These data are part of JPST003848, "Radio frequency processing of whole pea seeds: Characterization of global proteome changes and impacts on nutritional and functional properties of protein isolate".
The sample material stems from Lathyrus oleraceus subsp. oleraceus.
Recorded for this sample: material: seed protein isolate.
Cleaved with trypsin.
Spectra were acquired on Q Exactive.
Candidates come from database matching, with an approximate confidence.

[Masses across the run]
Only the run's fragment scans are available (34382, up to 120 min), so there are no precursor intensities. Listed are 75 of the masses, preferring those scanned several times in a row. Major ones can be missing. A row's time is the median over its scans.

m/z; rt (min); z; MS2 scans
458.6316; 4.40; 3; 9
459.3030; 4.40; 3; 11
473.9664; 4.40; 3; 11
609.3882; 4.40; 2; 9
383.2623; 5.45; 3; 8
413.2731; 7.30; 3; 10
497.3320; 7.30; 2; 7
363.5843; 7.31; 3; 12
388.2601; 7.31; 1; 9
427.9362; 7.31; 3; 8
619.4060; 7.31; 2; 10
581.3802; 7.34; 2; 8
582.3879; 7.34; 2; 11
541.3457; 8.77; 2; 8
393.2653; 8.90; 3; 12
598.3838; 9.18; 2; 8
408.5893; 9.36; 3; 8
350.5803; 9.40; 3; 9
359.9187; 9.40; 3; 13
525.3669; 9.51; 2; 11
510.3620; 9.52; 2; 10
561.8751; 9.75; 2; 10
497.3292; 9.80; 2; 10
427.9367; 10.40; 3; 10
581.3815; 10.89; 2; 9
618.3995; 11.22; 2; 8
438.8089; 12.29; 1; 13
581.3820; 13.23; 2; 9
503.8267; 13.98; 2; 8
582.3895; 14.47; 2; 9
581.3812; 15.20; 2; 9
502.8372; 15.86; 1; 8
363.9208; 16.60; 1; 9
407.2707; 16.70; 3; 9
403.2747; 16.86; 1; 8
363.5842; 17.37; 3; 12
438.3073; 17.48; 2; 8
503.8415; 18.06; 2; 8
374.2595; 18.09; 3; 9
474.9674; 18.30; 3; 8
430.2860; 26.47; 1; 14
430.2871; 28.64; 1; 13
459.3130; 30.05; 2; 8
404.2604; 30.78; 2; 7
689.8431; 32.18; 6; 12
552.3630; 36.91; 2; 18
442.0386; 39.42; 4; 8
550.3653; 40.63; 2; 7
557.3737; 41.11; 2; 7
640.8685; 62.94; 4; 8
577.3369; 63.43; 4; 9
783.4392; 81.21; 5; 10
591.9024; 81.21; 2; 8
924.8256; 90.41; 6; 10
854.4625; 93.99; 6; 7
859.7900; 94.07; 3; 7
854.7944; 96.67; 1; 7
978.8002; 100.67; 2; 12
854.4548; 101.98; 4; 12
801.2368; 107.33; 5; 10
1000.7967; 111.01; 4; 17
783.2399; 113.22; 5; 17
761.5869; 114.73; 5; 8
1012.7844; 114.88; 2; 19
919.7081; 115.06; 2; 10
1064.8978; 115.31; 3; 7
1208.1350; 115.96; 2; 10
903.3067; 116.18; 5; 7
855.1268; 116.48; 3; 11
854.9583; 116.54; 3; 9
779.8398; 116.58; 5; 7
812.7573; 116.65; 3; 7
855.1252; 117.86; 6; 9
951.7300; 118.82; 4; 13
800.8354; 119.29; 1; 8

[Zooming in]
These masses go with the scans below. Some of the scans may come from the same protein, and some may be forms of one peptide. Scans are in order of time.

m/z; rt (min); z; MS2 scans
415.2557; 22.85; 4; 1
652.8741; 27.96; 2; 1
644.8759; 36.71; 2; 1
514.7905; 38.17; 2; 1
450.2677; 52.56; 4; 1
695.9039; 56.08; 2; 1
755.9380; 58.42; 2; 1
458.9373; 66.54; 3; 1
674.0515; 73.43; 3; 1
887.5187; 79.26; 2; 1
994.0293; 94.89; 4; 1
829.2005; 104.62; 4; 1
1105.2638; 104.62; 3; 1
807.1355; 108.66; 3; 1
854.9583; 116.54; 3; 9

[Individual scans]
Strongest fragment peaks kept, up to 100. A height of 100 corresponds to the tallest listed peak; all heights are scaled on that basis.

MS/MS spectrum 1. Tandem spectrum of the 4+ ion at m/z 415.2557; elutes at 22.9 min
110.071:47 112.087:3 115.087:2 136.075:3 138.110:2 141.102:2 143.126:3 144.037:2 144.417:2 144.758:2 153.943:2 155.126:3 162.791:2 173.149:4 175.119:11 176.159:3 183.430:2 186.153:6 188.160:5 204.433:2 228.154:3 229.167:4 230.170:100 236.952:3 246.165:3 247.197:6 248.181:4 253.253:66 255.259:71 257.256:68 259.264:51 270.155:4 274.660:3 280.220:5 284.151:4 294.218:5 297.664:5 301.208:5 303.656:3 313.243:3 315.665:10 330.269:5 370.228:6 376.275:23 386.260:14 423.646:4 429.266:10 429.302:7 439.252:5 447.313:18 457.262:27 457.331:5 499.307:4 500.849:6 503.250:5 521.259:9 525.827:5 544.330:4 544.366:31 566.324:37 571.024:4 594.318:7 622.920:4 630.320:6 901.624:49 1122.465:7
Call: [+229.1629]-M[+15.9949]GSHVK[+229.1629]PAK[+229.1629]
Certainty: 99%
Also possible: none close
Explained peaks: 230.170 -> cleaved tag, 901.624 -> y4, 110.071 -> immonium H, 544.366 -> y3, 457.262 -> b3-CH4SO, 376.275 -> y1, 447.313 -> y2, 521.259 -> b3, 594.318 -> b4-CH4SO, 429.302 -> y2-H2O, 500.849 -> y5^2, 370.228 -> b2-CH4SO, 503.250 -> b3-H2O

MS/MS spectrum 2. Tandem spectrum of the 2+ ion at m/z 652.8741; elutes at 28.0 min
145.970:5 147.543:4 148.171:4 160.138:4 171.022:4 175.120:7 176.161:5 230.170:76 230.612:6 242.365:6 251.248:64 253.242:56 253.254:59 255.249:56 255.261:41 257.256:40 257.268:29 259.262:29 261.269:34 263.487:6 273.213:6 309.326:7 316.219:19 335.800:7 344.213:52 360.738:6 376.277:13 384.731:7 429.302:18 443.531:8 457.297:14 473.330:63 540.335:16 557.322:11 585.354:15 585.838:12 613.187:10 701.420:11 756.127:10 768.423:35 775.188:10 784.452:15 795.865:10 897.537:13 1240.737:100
Call: [+229.1629]-NLM[+15.9949]NNPK[+229.1629]
Certainty: 98%
Also possible: none close
Explained peaks: 230.170 -> cleaved tag, 473.330 -> y2, 344.213 -> b1, 768.423 -> b5-CH4SO, 316.219 -> a1, 429.302 -> a2, 540.335 -> b3-CH4SO, 784.452 -> y5-CH4SO, 457.297 -> b2, 897.537 -> y6-CH4SO, 376.277 -> y1, 701.420 -> y4

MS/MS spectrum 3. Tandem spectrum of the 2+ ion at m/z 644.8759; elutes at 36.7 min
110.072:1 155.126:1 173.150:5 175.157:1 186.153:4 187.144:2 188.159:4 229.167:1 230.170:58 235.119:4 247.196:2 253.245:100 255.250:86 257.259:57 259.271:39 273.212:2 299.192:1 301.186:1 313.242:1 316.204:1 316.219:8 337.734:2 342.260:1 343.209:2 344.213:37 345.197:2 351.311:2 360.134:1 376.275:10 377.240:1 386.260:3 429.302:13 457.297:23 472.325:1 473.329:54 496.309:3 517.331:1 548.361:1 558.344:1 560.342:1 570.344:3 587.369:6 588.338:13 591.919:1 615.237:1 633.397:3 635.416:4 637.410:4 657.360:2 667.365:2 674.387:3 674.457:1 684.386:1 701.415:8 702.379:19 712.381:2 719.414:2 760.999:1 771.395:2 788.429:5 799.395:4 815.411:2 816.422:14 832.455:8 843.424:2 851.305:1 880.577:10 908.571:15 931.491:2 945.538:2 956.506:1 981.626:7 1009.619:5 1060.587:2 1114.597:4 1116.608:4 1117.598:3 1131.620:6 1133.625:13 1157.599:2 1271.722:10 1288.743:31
Compared with scan 2, this peptide measures about 16.00 Da lighter. Recurring here: that scan's b1, b2, y1, y2 and y4.
Call: [+229.1629]-NLMNNPK[+229.1629]
Certainty: 99%
Also possible: none close
Explained peaks: 230.170 -> cleaved tag, 473.329 -> y2, 344.213 -> b1, 1288.743 -> precursor, 457.297 -> b2, 702.379 -> b4, 816.422 -> b5, 429.302 -> a2, 588.338 -> b3, 376.275 -> y1, 316.219 -> a1, 701.415 -> y4, 832.455 -> y5, 587.369 -> y3, 788.429 -> a5, 799.395 -> b5-NH3, 674.387 -> a4, 570.344 -> y3-NH3, 945.538 -> y6, 684.386 -> y4-NH3, 560.342 -> a3, 360.134 -> int(MNN)

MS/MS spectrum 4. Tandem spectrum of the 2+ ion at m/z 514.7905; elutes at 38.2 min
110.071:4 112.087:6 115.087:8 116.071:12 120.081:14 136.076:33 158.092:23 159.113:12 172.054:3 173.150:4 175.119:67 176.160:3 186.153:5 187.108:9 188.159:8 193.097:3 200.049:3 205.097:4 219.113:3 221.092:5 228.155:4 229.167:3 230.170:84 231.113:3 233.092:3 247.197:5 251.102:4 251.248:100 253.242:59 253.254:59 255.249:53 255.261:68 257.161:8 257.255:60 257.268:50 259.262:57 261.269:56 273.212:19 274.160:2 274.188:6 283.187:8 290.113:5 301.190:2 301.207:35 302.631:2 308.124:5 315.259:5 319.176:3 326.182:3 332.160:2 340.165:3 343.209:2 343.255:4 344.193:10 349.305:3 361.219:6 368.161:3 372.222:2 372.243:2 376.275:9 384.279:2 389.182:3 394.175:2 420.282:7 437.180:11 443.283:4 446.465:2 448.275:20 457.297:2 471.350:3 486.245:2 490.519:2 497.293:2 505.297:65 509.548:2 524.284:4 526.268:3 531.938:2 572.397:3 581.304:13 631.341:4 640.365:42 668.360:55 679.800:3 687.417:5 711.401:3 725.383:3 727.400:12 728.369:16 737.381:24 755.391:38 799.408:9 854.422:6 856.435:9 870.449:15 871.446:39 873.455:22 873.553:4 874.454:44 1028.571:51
Call: [+229.1629]-AFGYSVR
Certainty: 99%
Also possible: none close
Explained peaks: 230.170 -> cleaved tag, 175.119 -> y1, 505.297 -> b3, 668.360 -> b4, 1028.571 -> precursor, 640.365 -> a4, 755.391 -> b5, 301.207 -> b1, 136.076 -> immonium Y, 737.381 -> b5-H2O, 158.092 -> y1-NH3, 448.275 -> b2, 273.212 -> a1, 728.369 -> y6, 120.081 -> immonium F, 581.304 -> y5, 727.400 -> a5, 344.193 -> y3-NH3, 257.161 -> y2-NH3, 420.282 -> a2, 361.219 -> y3, 112.087 -> immonium R-NH3, 274.188 -> y2, 290.113 -> int(GYS-H2O), 308.124 -> int(GYS), 524.284 -> y4, 368.161 -> int(FGY), 343.209 -> y3-H2O

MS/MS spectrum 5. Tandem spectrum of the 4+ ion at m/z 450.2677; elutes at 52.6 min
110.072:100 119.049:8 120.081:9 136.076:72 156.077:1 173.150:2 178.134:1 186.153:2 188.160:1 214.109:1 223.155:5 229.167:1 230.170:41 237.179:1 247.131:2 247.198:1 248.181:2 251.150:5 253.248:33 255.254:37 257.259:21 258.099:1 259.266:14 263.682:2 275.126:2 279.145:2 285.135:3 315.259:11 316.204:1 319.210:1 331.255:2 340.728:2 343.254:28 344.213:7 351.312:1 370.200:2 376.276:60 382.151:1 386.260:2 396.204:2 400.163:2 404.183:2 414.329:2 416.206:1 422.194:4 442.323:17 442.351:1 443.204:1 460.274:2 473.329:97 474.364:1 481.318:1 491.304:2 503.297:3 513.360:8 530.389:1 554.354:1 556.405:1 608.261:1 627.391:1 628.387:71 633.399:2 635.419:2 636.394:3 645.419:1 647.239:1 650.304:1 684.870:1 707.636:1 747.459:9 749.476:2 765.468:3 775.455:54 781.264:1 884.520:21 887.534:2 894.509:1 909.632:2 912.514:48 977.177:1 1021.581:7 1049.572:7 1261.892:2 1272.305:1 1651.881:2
Call: [+229.1629]-IVADFHHLYPK[+229.1629]
Certainty: 99%
Also possible: none close
Explained peaks: 110.072 -> immonium H, 473.329 -> y2, 136.076 -> immonium Y, 628.387 -> b4, 376.276 -> y1, 775.455 -> b5, 912.514 -> b6, 230.170 -> cleaved tag, 343.254 -> b1, 884.520 -> a6, 442.323 -> b2, 315.259 -> a1, 747.459 -> a5, 120.081 -> immonium F, 513.360 -> b3, 1021.581 -> a7, 1049.572 -> b7, 223.155 -> int(HL-CO), 251.150 -> int(HL), 422.194 -> int(FHH), 285.135 -> int(FH), 636.394 -> y3, 247.131 -> int(HH-CO), 414.329 -> a2, 275.126 -> int(HH), 400.163 -> int(DFH), 749.476 -> y4, 894.509 -> b6-H2O

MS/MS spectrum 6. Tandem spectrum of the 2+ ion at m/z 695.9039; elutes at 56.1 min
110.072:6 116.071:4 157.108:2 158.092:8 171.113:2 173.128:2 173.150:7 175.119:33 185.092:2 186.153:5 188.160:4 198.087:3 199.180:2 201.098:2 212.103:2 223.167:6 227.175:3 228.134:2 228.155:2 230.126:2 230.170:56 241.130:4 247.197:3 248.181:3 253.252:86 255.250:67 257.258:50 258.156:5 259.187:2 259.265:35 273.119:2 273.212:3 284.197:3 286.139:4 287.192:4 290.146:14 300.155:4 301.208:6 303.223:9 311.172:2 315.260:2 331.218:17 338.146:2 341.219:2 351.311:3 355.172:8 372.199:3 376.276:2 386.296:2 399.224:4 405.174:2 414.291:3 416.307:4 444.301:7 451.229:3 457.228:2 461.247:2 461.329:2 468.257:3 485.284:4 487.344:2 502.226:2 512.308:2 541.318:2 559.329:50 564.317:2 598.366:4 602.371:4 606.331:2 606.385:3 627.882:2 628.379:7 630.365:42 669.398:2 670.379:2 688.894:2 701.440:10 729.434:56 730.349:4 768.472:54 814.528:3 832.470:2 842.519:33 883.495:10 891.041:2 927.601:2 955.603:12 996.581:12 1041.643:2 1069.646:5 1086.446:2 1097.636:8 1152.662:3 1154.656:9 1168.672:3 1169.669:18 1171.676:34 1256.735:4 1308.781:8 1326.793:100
Call: [+229.1629]-TLDAVLLNM[+15.9949]R
Certainty: 99%
Also possible: none close
Explained peaks: 230.170 -> cleaved tag, 729.434 -> b5, 768.472 -> y7-CH4SO, 559.329 -> b3, 630.365 -> b4, 175.119 -> y1, 842.519 -> b6, 331.218 -> b1, 996.581 -> y9-CH4SO, 955.603 -> b7, 701.440 -> a5, 883.495 -> y8-CH4SO, 303.223 -> a1, 158.092 -> y1-NH3, 444.301 -> b2, 258.156 -> y2-CH4SO, 1069.646 -> b8, 286.139 -> int(DAV), 602.371 -> a4, 598.366 -> y5-CH4SO, 416.307 -> a2, 399.224 -> int(LDAV), 300.155 -> int(LDA), 485.284 -> y4-CH4SO, 284.197 -> int(AVL), 372.199 -> y3-CH4SO, 814.528 -> a6, 832.470 -> y7, 341.219 -> int(LLN), 927.601 -> a7, 157.108 -> y1-H2O, 1041.643 -> a8, 541.318 -> b3-H2O

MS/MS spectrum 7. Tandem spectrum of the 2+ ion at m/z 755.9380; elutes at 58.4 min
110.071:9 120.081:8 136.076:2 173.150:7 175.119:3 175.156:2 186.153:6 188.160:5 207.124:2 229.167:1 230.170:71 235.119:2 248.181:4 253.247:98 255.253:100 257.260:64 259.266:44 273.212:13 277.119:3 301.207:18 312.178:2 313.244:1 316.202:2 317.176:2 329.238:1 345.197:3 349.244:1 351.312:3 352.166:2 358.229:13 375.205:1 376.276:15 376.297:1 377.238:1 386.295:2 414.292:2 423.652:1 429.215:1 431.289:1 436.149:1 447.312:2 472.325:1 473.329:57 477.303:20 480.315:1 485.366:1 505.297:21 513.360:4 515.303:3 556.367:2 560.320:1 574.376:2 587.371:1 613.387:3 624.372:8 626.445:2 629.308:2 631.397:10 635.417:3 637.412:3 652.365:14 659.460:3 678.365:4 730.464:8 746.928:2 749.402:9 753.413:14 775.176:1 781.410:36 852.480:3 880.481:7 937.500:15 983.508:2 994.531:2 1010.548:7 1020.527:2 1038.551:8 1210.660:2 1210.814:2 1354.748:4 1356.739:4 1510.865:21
Call: [+229.1629]-AGFFEVGTPK[+229.1629]
Certainty: 99%
Also possible: none close
Explained peaks: 230.170 -> cleaved tag, 473.329 -> y2, 781.410 -> b5, 1510.865 -> precursor, 505.297 -> b3, 477.303 -> a3, 301.207 -> b1, 937.500 -> b7, 376.276 -> y1, 753.413 -> a5, 652.365 -> b4, 273.212 -> a1, 358.229 -> b2, 631.397 -> y4, 624.372 -> a4, 120.081 -> immonium F, 730.464 -> y5, 1038.551 -> b8, 880.481 -> b6, 1010.548 -> a8, 613.387 -> y4-H2O, 852.480 -> a6, 1210.660 -> y9, 574.376 -> y3, 556.367 -> y3-H2O, 1020.527 -> b8-H2O, 352.166 -> int(GFF), 746.928 -> precursor-H2O^2

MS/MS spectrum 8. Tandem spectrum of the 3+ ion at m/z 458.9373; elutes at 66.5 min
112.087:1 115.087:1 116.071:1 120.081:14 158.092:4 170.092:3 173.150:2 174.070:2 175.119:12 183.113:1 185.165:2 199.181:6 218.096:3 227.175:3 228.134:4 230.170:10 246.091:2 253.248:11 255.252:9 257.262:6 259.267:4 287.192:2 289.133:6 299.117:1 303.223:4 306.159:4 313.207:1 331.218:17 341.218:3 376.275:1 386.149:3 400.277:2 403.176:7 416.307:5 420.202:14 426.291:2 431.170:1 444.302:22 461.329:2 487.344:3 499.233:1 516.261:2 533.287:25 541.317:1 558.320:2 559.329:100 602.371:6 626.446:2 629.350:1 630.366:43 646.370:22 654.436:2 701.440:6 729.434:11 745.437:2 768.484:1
Compared with scan 6, this peptide measures about 16.00 Da lighter. Shared peaks include scan 6's b1, b2, b3, b4, b5 and y1.
Call: [+229.1629]-TLDAVLLNMR
Certainty: 99%
Also possible: none close
Explained peaks: 559.329 -> b3, 630.366 -> b4, 533.287 -> y4, 646.370 -> y5, 444.302 -> b2, 331.218 -> b1, 420.202 -> y3, 175.119 -> y1, 729.434 -> b5, 230.170 -> cleaved tag, 403.176 -> y3-NH3, 199.181 -> int(LL-CO), 602.371 -> a4, 289.133 -> y2-NH3, 701.440 -> a5, 416.307 -> a2, 303.223 -> a1, 228.134 -> int(LN), 158.092 -> y1-NH3, 306.159 -> y2, 218.096 -> int(NM-CO), 341.218 -> int(LLN), 227.175 -> int(LL), 516.261 -> y4-NH3, 246.091 -> int(NM), 426.291 -> b2-H2O, 745.437 -> y6, 112.087 -> immonium R-NH3, 541.317 -> b3-H2O

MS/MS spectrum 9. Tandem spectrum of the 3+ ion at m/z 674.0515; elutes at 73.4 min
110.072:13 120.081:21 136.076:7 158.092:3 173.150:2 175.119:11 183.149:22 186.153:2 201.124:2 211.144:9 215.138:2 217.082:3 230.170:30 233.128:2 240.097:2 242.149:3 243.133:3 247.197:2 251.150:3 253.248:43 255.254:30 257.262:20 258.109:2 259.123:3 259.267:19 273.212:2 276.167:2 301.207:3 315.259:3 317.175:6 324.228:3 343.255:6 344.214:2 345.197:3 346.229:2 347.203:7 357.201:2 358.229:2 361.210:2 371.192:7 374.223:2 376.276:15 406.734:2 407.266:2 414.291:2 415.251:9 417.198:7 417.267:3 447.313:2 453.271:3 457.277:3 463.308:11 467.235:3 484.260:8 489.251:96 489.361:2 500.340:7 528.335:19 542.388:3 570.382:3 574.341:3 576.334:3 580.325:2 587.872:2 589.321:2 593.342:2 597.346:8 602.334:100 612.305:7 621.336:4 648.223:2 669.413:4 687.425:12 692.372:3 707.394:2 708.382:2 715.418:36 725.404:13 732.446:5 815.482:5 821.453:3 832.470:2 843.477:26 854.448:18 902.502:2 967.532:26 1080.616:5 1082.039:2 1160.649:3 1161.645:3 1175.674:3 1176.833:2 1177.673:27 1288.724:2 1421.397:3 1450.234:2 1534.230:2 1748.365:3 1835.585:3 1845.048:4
Call: [+229.1629]-GSDLLQPILEQLHATR
Certainty: 99%
Also possible: none close
Explained peaks: 602.334 -> b4, 489.251 -> b3, 715.418 -> b5, 230.170 -> cleaved tag, 1177.673 -> y10, 967.532 -> y8, 843.477 -> b6, 183.149 -> int(PI-CO), 854.448 -> y7, 110.072 -> immonium H, 725.404 -> y6, 687.425 -> a5, 175.119 -> y1, 211.144 -> int(PI), 484.260 -> y4, 597.346 -> y5, 347.203 -> y3, 371.192 -> int(LEQ), 815.482 -> a6, 1080.616 -> y9, 251.150 -> int(LH), 242.149 -> int(LQ), 467.235 -> y4-NH3, 453.271 -> int(PILE), 324.228 -> int(PIL), 1161.645 -> y10-NH3 13C, 574.341 -> a4, 243.133 -> int(LE), 158.092 -> y1-NH3, 1160.649 -> y10-NH3, 374.223 -> b2, 276.167 -> y2, 258.109 -> int(EQ), 346.229 -> a2, 240.097 -> int(EQ-H2O), 707.394 -> y6-H2O, 708.382 -> y6-NH3, 580.325 -> y5-NH3, 215.138 -> int(LE-CO)

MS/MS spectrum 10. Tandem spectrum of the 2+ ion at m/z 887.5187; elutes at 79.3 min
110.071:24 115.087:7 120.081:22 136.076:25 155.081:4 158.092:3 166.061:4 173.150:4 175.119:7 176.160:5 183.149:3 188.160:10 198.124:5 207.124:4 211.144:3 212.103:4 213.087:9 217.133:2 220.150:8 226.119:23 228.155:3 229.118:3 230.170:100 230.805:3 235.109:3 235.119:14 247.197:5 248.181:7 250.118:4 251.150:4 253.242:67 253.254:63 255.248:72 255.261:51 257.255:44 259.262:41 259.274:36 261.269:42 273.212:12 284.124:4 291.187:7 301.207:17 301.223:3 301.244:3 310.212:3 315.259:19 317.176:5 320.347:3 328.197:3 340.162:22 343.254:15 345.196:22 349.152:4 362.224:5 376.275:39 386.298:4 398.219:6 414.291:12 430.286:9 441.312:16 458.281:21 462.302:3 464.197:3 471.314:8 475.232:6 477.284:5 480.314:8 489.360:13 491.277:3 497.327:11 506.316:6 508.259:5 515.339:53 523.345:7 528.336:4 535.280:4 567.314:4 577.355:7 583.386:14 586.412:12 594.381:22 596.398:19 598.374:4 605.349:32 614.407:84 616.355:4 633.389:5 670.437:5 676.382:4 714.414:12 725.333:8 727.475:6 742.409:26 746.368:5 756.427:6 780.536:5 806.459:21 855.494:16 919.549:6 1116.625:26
Call: [+229.1629]-DLFHLLPDAFK[+229.1629]
Certainty: 99%
Also possible: none close
Explained peaks: 230.170 -> cleaved tag, 376.275 -> y1, 605.349 -> b3, 742.409 -> b4, 110.071 -> immonium H, 345.196 -> b1, 120.081 -> immonium F, 594.381 -> y3, 806.459 -> y5, 458.281 -> b2, 855.494 -> b5, 714.414 -> a4, 430.286 -> a2, 577.355 -> a3, 523.345 -> y2, 919.549 -> y6, 506.316 -> y2-NH3

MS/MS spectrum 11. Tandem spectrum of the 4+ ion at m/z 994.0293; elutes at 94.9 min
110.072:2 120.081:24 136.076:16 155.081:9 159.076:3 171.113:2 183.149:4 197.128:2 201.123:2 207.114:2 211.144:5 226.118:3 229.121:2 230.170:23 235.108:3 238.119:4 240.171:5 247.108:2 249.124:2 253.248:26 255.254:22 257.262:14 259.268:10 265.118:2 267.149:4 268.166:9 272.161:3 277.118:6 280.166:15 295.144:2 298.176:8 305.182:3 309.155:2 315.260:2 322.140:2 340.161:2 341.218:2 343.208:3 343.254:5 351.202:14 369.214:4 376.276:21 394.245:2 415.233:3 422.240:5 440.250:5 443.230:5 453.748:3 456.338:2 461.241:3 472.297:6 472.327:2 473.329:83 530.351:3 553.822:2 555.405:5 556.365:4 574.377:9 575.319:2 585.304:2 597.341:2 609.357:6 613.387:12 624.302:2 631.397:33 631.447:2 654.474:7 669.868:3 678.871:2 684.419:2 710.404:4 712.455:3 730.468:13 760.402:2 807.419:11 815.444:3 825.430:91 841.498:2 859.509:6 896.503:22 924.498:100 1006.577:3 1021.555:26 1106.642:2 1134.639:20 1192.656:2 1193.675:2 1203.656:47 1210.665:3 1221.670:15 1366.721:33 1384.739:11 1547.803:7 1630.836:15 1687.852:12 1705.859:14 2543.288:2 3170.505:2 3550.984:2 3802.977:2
Compared with scan 7, the neutral mass is about 2462.23 Da heavier. The peaks in common include scan 7's y1, y2, y3, y4, y5 and y9.
Call: [+229.1629]-IEHTDVPLSYYTGILGTPGLTAYAGFFEVGTPK[+229.1629]
Certainty: 99%
Also possible: none close
Explained peaks: 924.498 -> b6, 825.430 -> b5, 473.329 -> y2, 1203.656 -> b9-H2O, 631.397 -> y4, 1366.721 -> b10-H2O, 1021.555 -> b7, 120.081 -> immonium F, 230.170 -> cleaved tag, 896.503 -> a6, 376.276 -> y1, 1134.639 -> b8, 136.076 -> immonium Y, 280.166 -> int(PLS-H2O), 1630.836 -> b12-H2O, 1221.670 -> b9, 1705.859 -> b13, 730.468 -> y5, 613.387 -> y4-H2O, 1687.852 -> b13-H2O, 807.419 -> b5-H2O, 1384.739 -> b10, 574.377 -> y3, 155.081 -> int(PG), 268.166 -> int(PGL), 298.176 -> int(PLS), 1547.803 -> b11, 859.509 -> y6, 609.357 -> b3, 472.297 -> b2, 277.118 -> int(FE), 440.250 -> int(PGLTA), 211.144 -> int(PL), 343.254 -> b1, 369.214 -> int(LGTP), 710.404 -> b4, 556.365 -> y3-H2O, 267.149 -> int(FF-CO), 183.149 -> int(PL-CO), 712.455 -> y5-H2O, 453.748 -> b6-H2O^2, 235.108 -> int(AY), 305.182 -> b3^2, 159.076 -> int(TG), 1006.577 -> y7, 1210.665 -> y9, 272.161 -> int(TGI), 461.241 -> int(PLSY), 229.121 -> int(EV), 249.124 -> int(FE-CO), 315.260 -> a1, 322.140 -> int(YTG), 201.123 -> int(LS), 1192.656 -> y9-H2O, 841.498 -> y6-H2O, 265.118 -> int(YT), 247.108 -> int(YT-H2O), 171.113 -> int(GI), 341.218 -> int(GILG), 1106.642 -> a8, 624.302 -> int(PLSYY), 295.144 -> int(FF), 110.072 -> immonium H, 197.128 -> int(VP), 1193.675 -> a9, 207.114 -> int(AY-CO)

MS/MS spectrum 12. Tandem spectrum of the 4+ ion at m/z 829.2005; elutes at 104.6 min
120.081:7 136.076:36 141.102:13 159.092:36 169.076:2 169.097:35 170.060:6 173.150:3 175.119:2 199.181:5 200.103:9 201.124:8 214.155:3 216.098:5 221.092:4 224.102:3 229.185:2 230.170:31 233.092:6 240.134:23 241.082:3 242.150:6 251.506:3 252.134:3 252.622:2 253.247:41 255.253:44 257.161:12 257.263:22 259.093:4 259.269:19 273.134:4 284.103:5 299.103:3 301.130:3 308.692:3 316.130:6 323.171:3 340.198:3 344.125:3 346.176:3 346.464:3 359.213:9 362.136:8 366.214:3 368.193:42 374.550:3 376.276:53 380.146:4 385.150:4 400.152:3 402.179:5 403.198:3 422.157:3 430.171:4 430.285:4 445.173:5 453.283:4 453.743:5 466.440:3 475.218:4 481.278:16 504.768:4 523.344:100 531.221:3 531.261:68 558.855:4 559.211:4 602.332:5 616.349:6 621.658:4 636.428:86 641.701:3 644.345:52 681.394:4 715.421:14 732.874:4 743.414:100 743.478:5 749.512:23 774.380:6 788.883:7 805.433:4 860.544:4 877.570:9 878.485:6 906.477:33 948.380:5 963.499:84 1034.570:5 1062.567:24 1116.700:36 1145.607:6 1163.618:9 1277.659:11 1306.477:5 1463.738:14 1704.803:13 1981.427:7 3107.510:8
Call: [+229.1629]-EGDLVYGVTNWEEYSLIPAAQIIFK[+229.1629]
Certainty: 99%
Also possible: none close
Explained peaks: 523.344 -> y2, 743.414 -> b5, 636.428 -> y3, 963.499 -> b7, 531.261 -> b3, 376.276 -> y1, 644.345 -> b4, 368.193 -> int(PAAQ), 159.092 -> immonium W, 136.076 -> immonium Y, 1116.700 -> y8, 169.097 -> int(PA), 906.477 -> b6, 230.170 -> cleaved tag, 1062.567 -> b8, 240.134 -> int(PAA), 749.512 -> y4, 481.278 -> int(PAAQI), 715.421 -> a5, 1463.738 -> b11, 141.102 -> int(PA-CO), 1704.803 -> b13-NH3, 1277.659 -> b10, 877.570 -> y5, 359.213 -> b1, 1163.618 -> b9, 200.103 -> int(AQ), 362.136 -> int(EYS-H2O), 201.124 -> int(VT), 120.081 -> immonium F, 316.130 -> int(WE), 878.485 -> a6, 242.150 -> int(QI), 1145.607 -> b9-H2O, 616.349 -> a4, 1034.570 -> a8, 216.098 -> int(TN), 445.173 -> int(WEE), 402.179 -> int(TNW), 273.134 -> int(NW-CO), 558.855 -> y8^2, 221.092 -> int(YG), 860.544 -> y5-NH3, 380.146 -> int(EYS), 559.211 -> int(NWEE), 259.093 -> int(EE), 430.171 -> int(NWE), 241.082 -> int(EE-H2O), 214.155 -> int(QI-CO), 301.130 -> int(NW), 422.157 -> int(EEY), 531.221 -> int(TNWE)

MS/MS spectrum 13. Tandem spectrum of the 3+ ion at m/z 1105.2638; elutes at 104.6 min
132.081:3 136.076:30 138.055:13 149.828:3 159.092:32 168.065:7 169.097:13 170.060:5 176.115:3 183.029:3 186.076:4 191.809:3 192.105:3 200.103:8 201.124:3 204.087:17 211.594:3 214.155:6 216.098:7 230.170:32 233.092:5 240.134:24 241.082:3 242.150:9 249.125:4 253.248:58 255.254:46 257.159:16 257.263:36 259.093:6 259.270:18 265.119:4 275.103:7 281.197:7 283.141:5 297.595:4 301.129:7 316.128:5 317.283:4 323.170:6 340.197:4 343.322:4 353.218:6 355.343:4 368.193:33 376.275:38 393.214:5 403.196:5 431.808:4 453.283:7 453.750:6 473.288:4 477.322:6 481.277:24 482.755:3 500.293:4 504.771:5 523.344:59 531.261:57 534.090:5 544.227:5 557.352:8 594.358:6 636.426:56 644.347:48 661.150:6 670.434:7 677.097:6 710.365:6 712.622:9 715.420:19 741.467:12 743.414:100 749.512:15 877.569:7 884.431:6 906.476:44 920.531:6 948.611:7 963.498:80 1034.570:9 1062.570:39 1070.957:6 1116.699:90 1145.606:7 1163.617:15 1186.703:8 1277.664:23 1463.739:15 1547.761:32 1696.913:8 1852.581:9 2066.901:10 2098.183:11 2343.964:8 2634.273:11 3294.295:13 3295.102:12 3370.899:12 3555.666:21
The same neutral mass as scan 12, at another charge and at about the same time. Shared peaks include that scan's b10, b11, y1, y2, y3, y4, y5 and y8.
Call: [+229.1629]-EGDLVYGVTNWEEYSLIPAAQIIFK[+229.1629]
Certainty: 99%
Also possible: none close
Explained peaks: 743.414 -> b5, 1116.699 -> y8, 963.498 -> b7, 523.344 -> y2, 531.261 -> b3, 636.426 -> y3, 644.347 -> b4, 906.476 -> b6, 1062.570 -> b8, 376.275 -> y1, 368.193 -> int(PAAQ), 159.092 -> immonium W, 230.170 -> cleaved tag, 136.076 -> immonium Y, 481.277 -> int(PAAQI), 240.134 -> int(PAA), 1277.664 -> b10, 715.420 -> a5, 749.512 -> y4, 1463.739 -> b11, 1163.617 -> b9, 169.097 -> int(PA), 242.150 -> int(QI), 1034.570 -> a8, 200.103 -> int(AQ), 301.129 -> int(NW), 1145.606 -> b9-H2O, 216.098 -> int(TN), 877.569 -> y5, 948.611 -> y6, 259.093 -> int(EE), 353.218 -> int(IPAA), 594.358 -> int(PAAQII), 214.155 -> int(QI-CO), 316.128 -> int(WE), 201.124 -> int(VT), 241.082 -> int(EE-H2O)

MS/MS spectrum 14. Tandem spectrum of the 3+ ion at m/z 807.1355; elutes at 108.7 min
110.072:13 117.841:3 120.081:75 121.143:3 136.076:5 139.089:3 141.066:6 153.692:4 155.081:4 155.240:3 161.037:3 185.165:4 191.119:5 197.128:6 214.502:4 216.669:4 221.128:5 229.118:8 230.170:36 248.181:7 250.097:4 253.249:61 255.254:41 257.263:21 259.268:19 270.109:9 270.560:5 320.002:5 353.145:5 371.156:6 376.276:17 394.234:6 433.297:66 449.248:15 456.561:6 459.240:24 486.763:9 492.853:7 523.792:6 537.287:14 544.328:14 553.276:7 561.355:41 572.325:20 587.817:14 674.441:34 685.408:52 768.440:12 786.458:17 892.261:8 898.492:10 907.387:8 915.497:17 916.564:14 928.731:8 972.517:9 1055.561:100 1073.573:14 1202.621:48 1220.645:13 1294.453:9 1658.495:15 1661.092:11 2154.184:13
Call: [+229.1629]-NDLLTEGTFALVEILQGK[+229.1629]
Certainty: 99%
Also possible: none close
Explained peaks: 1055.561 -> b8-H2O, 120.081 -> immonium F, 433.297 -> y2, 685.408 -> b4, 1202.621 -> b9-H2O, 561.355 -> y3, 230.170 -> cleaved tag, 674.441 -> y4, 459.240 -> b2, 572.325 -> b3, 915.497 -> b6, 376.276 -> y1, 786.458 -> b5, 1073.573 -> b8, 916.564 -> y6, 544.328 -> a3, 1220.645 -> b9, 768.440 -> b5-H2O, 972.517 -> b7, 229.118 -> int(DL)

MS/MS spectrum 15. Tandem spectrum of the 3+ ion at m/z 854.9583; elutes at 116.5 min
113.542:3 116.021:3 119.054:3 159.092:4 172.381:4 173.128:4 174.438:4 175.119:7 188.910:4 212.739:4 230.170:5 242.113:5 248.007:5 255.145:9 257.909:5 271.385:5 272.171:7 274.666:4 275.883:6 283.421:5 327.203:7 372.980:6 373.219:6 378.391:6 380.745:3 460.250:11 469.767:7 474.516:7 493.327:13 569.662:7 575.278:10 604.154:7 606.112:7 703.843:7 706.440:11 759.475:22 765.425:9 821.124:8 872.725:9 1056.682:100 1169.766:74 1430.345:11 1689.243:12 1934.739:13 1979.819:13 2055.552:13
Call: unidentified

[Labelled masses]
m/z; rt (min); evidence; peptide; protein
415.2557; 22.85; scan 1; [+229.1629]-M[+15.9949]GSHVK[+229.1629]PAK[+229.1629]; VOC domain-containing protein (A0A9D4VV01)
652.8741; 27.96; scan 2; [+229.1629]-NLM[+15.9949]NNPK[+229.1629]; Enoyl reductase (ER) domain-containing protein (A0A9D4XLA9)
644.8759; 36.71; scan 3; [+229.1629]-NLMNNPK[+229.1629]; Enoyl reductase (ER) domain-containing protein (A0A9D4XLA9)
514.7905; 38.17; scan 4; [+229.1629]-AFGYSVR; VOC domain-containing protein (A0A9D4VV01)
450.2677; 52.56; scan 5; [+229.1629]-IVADFHHLYPK[+229.1629]; Enoyl reductase (ER) domain-containing protein (A0A9D4XLA9)
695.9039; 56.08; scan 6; [+229.1629]-TLDAVLLNM[+15.9949]R; Enoyl reductase (ER) domain-containing protein (A0A9D4XLA9)
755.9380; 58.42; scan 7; [+229.1629]-AGFFEVGTPK[+229.1629]; Enoyl reductase (ER) domain-containing protein (A0A9D4XLA9)
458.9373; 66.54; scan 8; [+229.1629]-TLDAVLLNMR; Enoyl reductase (ER) domain-containing protein (A0A9D4XLA9)
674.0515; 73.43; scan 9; [+229.1629]-GSDLLQPILEQLHATR; RNA helicase (A0A9D4YFG1)
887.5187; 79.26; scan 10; [+229.1629]-DLFHLLPDAFK[+229.1629]; PGAAIR
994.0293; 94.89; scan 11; [+229.1629]-IEHTDVPLSYYTGILGTPGLTAYAGFFEVGTPK[+229.1629]; Enoyl reductase (ER) domain-containing protein (A0A9D4XLA9)
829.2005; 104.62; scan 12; [+229.1629]-EGDLVYGVTNWEEYSLIPAAQIIFK[+229.1629]; Enoyl reductase (ER) domain-containing protein (A0A9D4XLA9)
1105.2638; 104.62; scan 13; [+229.1629]-EGDLVYGVTNWEEYSLIPAAQIIFK[+229.1629]; Enoyl reductase (ER) domain-containing protein (A0A9D4XLA9)
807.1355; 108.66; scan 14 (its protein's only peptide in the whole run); [+229.1629]-NDLLTEGTFALVEILQGK[+229.1629]; Neutral ceramidase (A0A9D4WTK1) (rests on one peptide)
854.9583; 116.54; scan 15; not assigned; -

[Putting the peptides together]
- Scans 1 and 4: 2 peptides of VOC domain-containing protein (KIW84_075951, A0A9D4VV01). These scans cover residues 30-36 and 132-140 of its 142 residues.
- Scans 2, 3, 5, 6, 7, 8, 11, 12 and 13: 6 peptides of Enoyl reductase (ER) domain-containing protein (KIW84_046206, A0A9D4XLA9). These scans cover residues 58-64, 96-153, 236-245 and 284-294 of its 344 residues.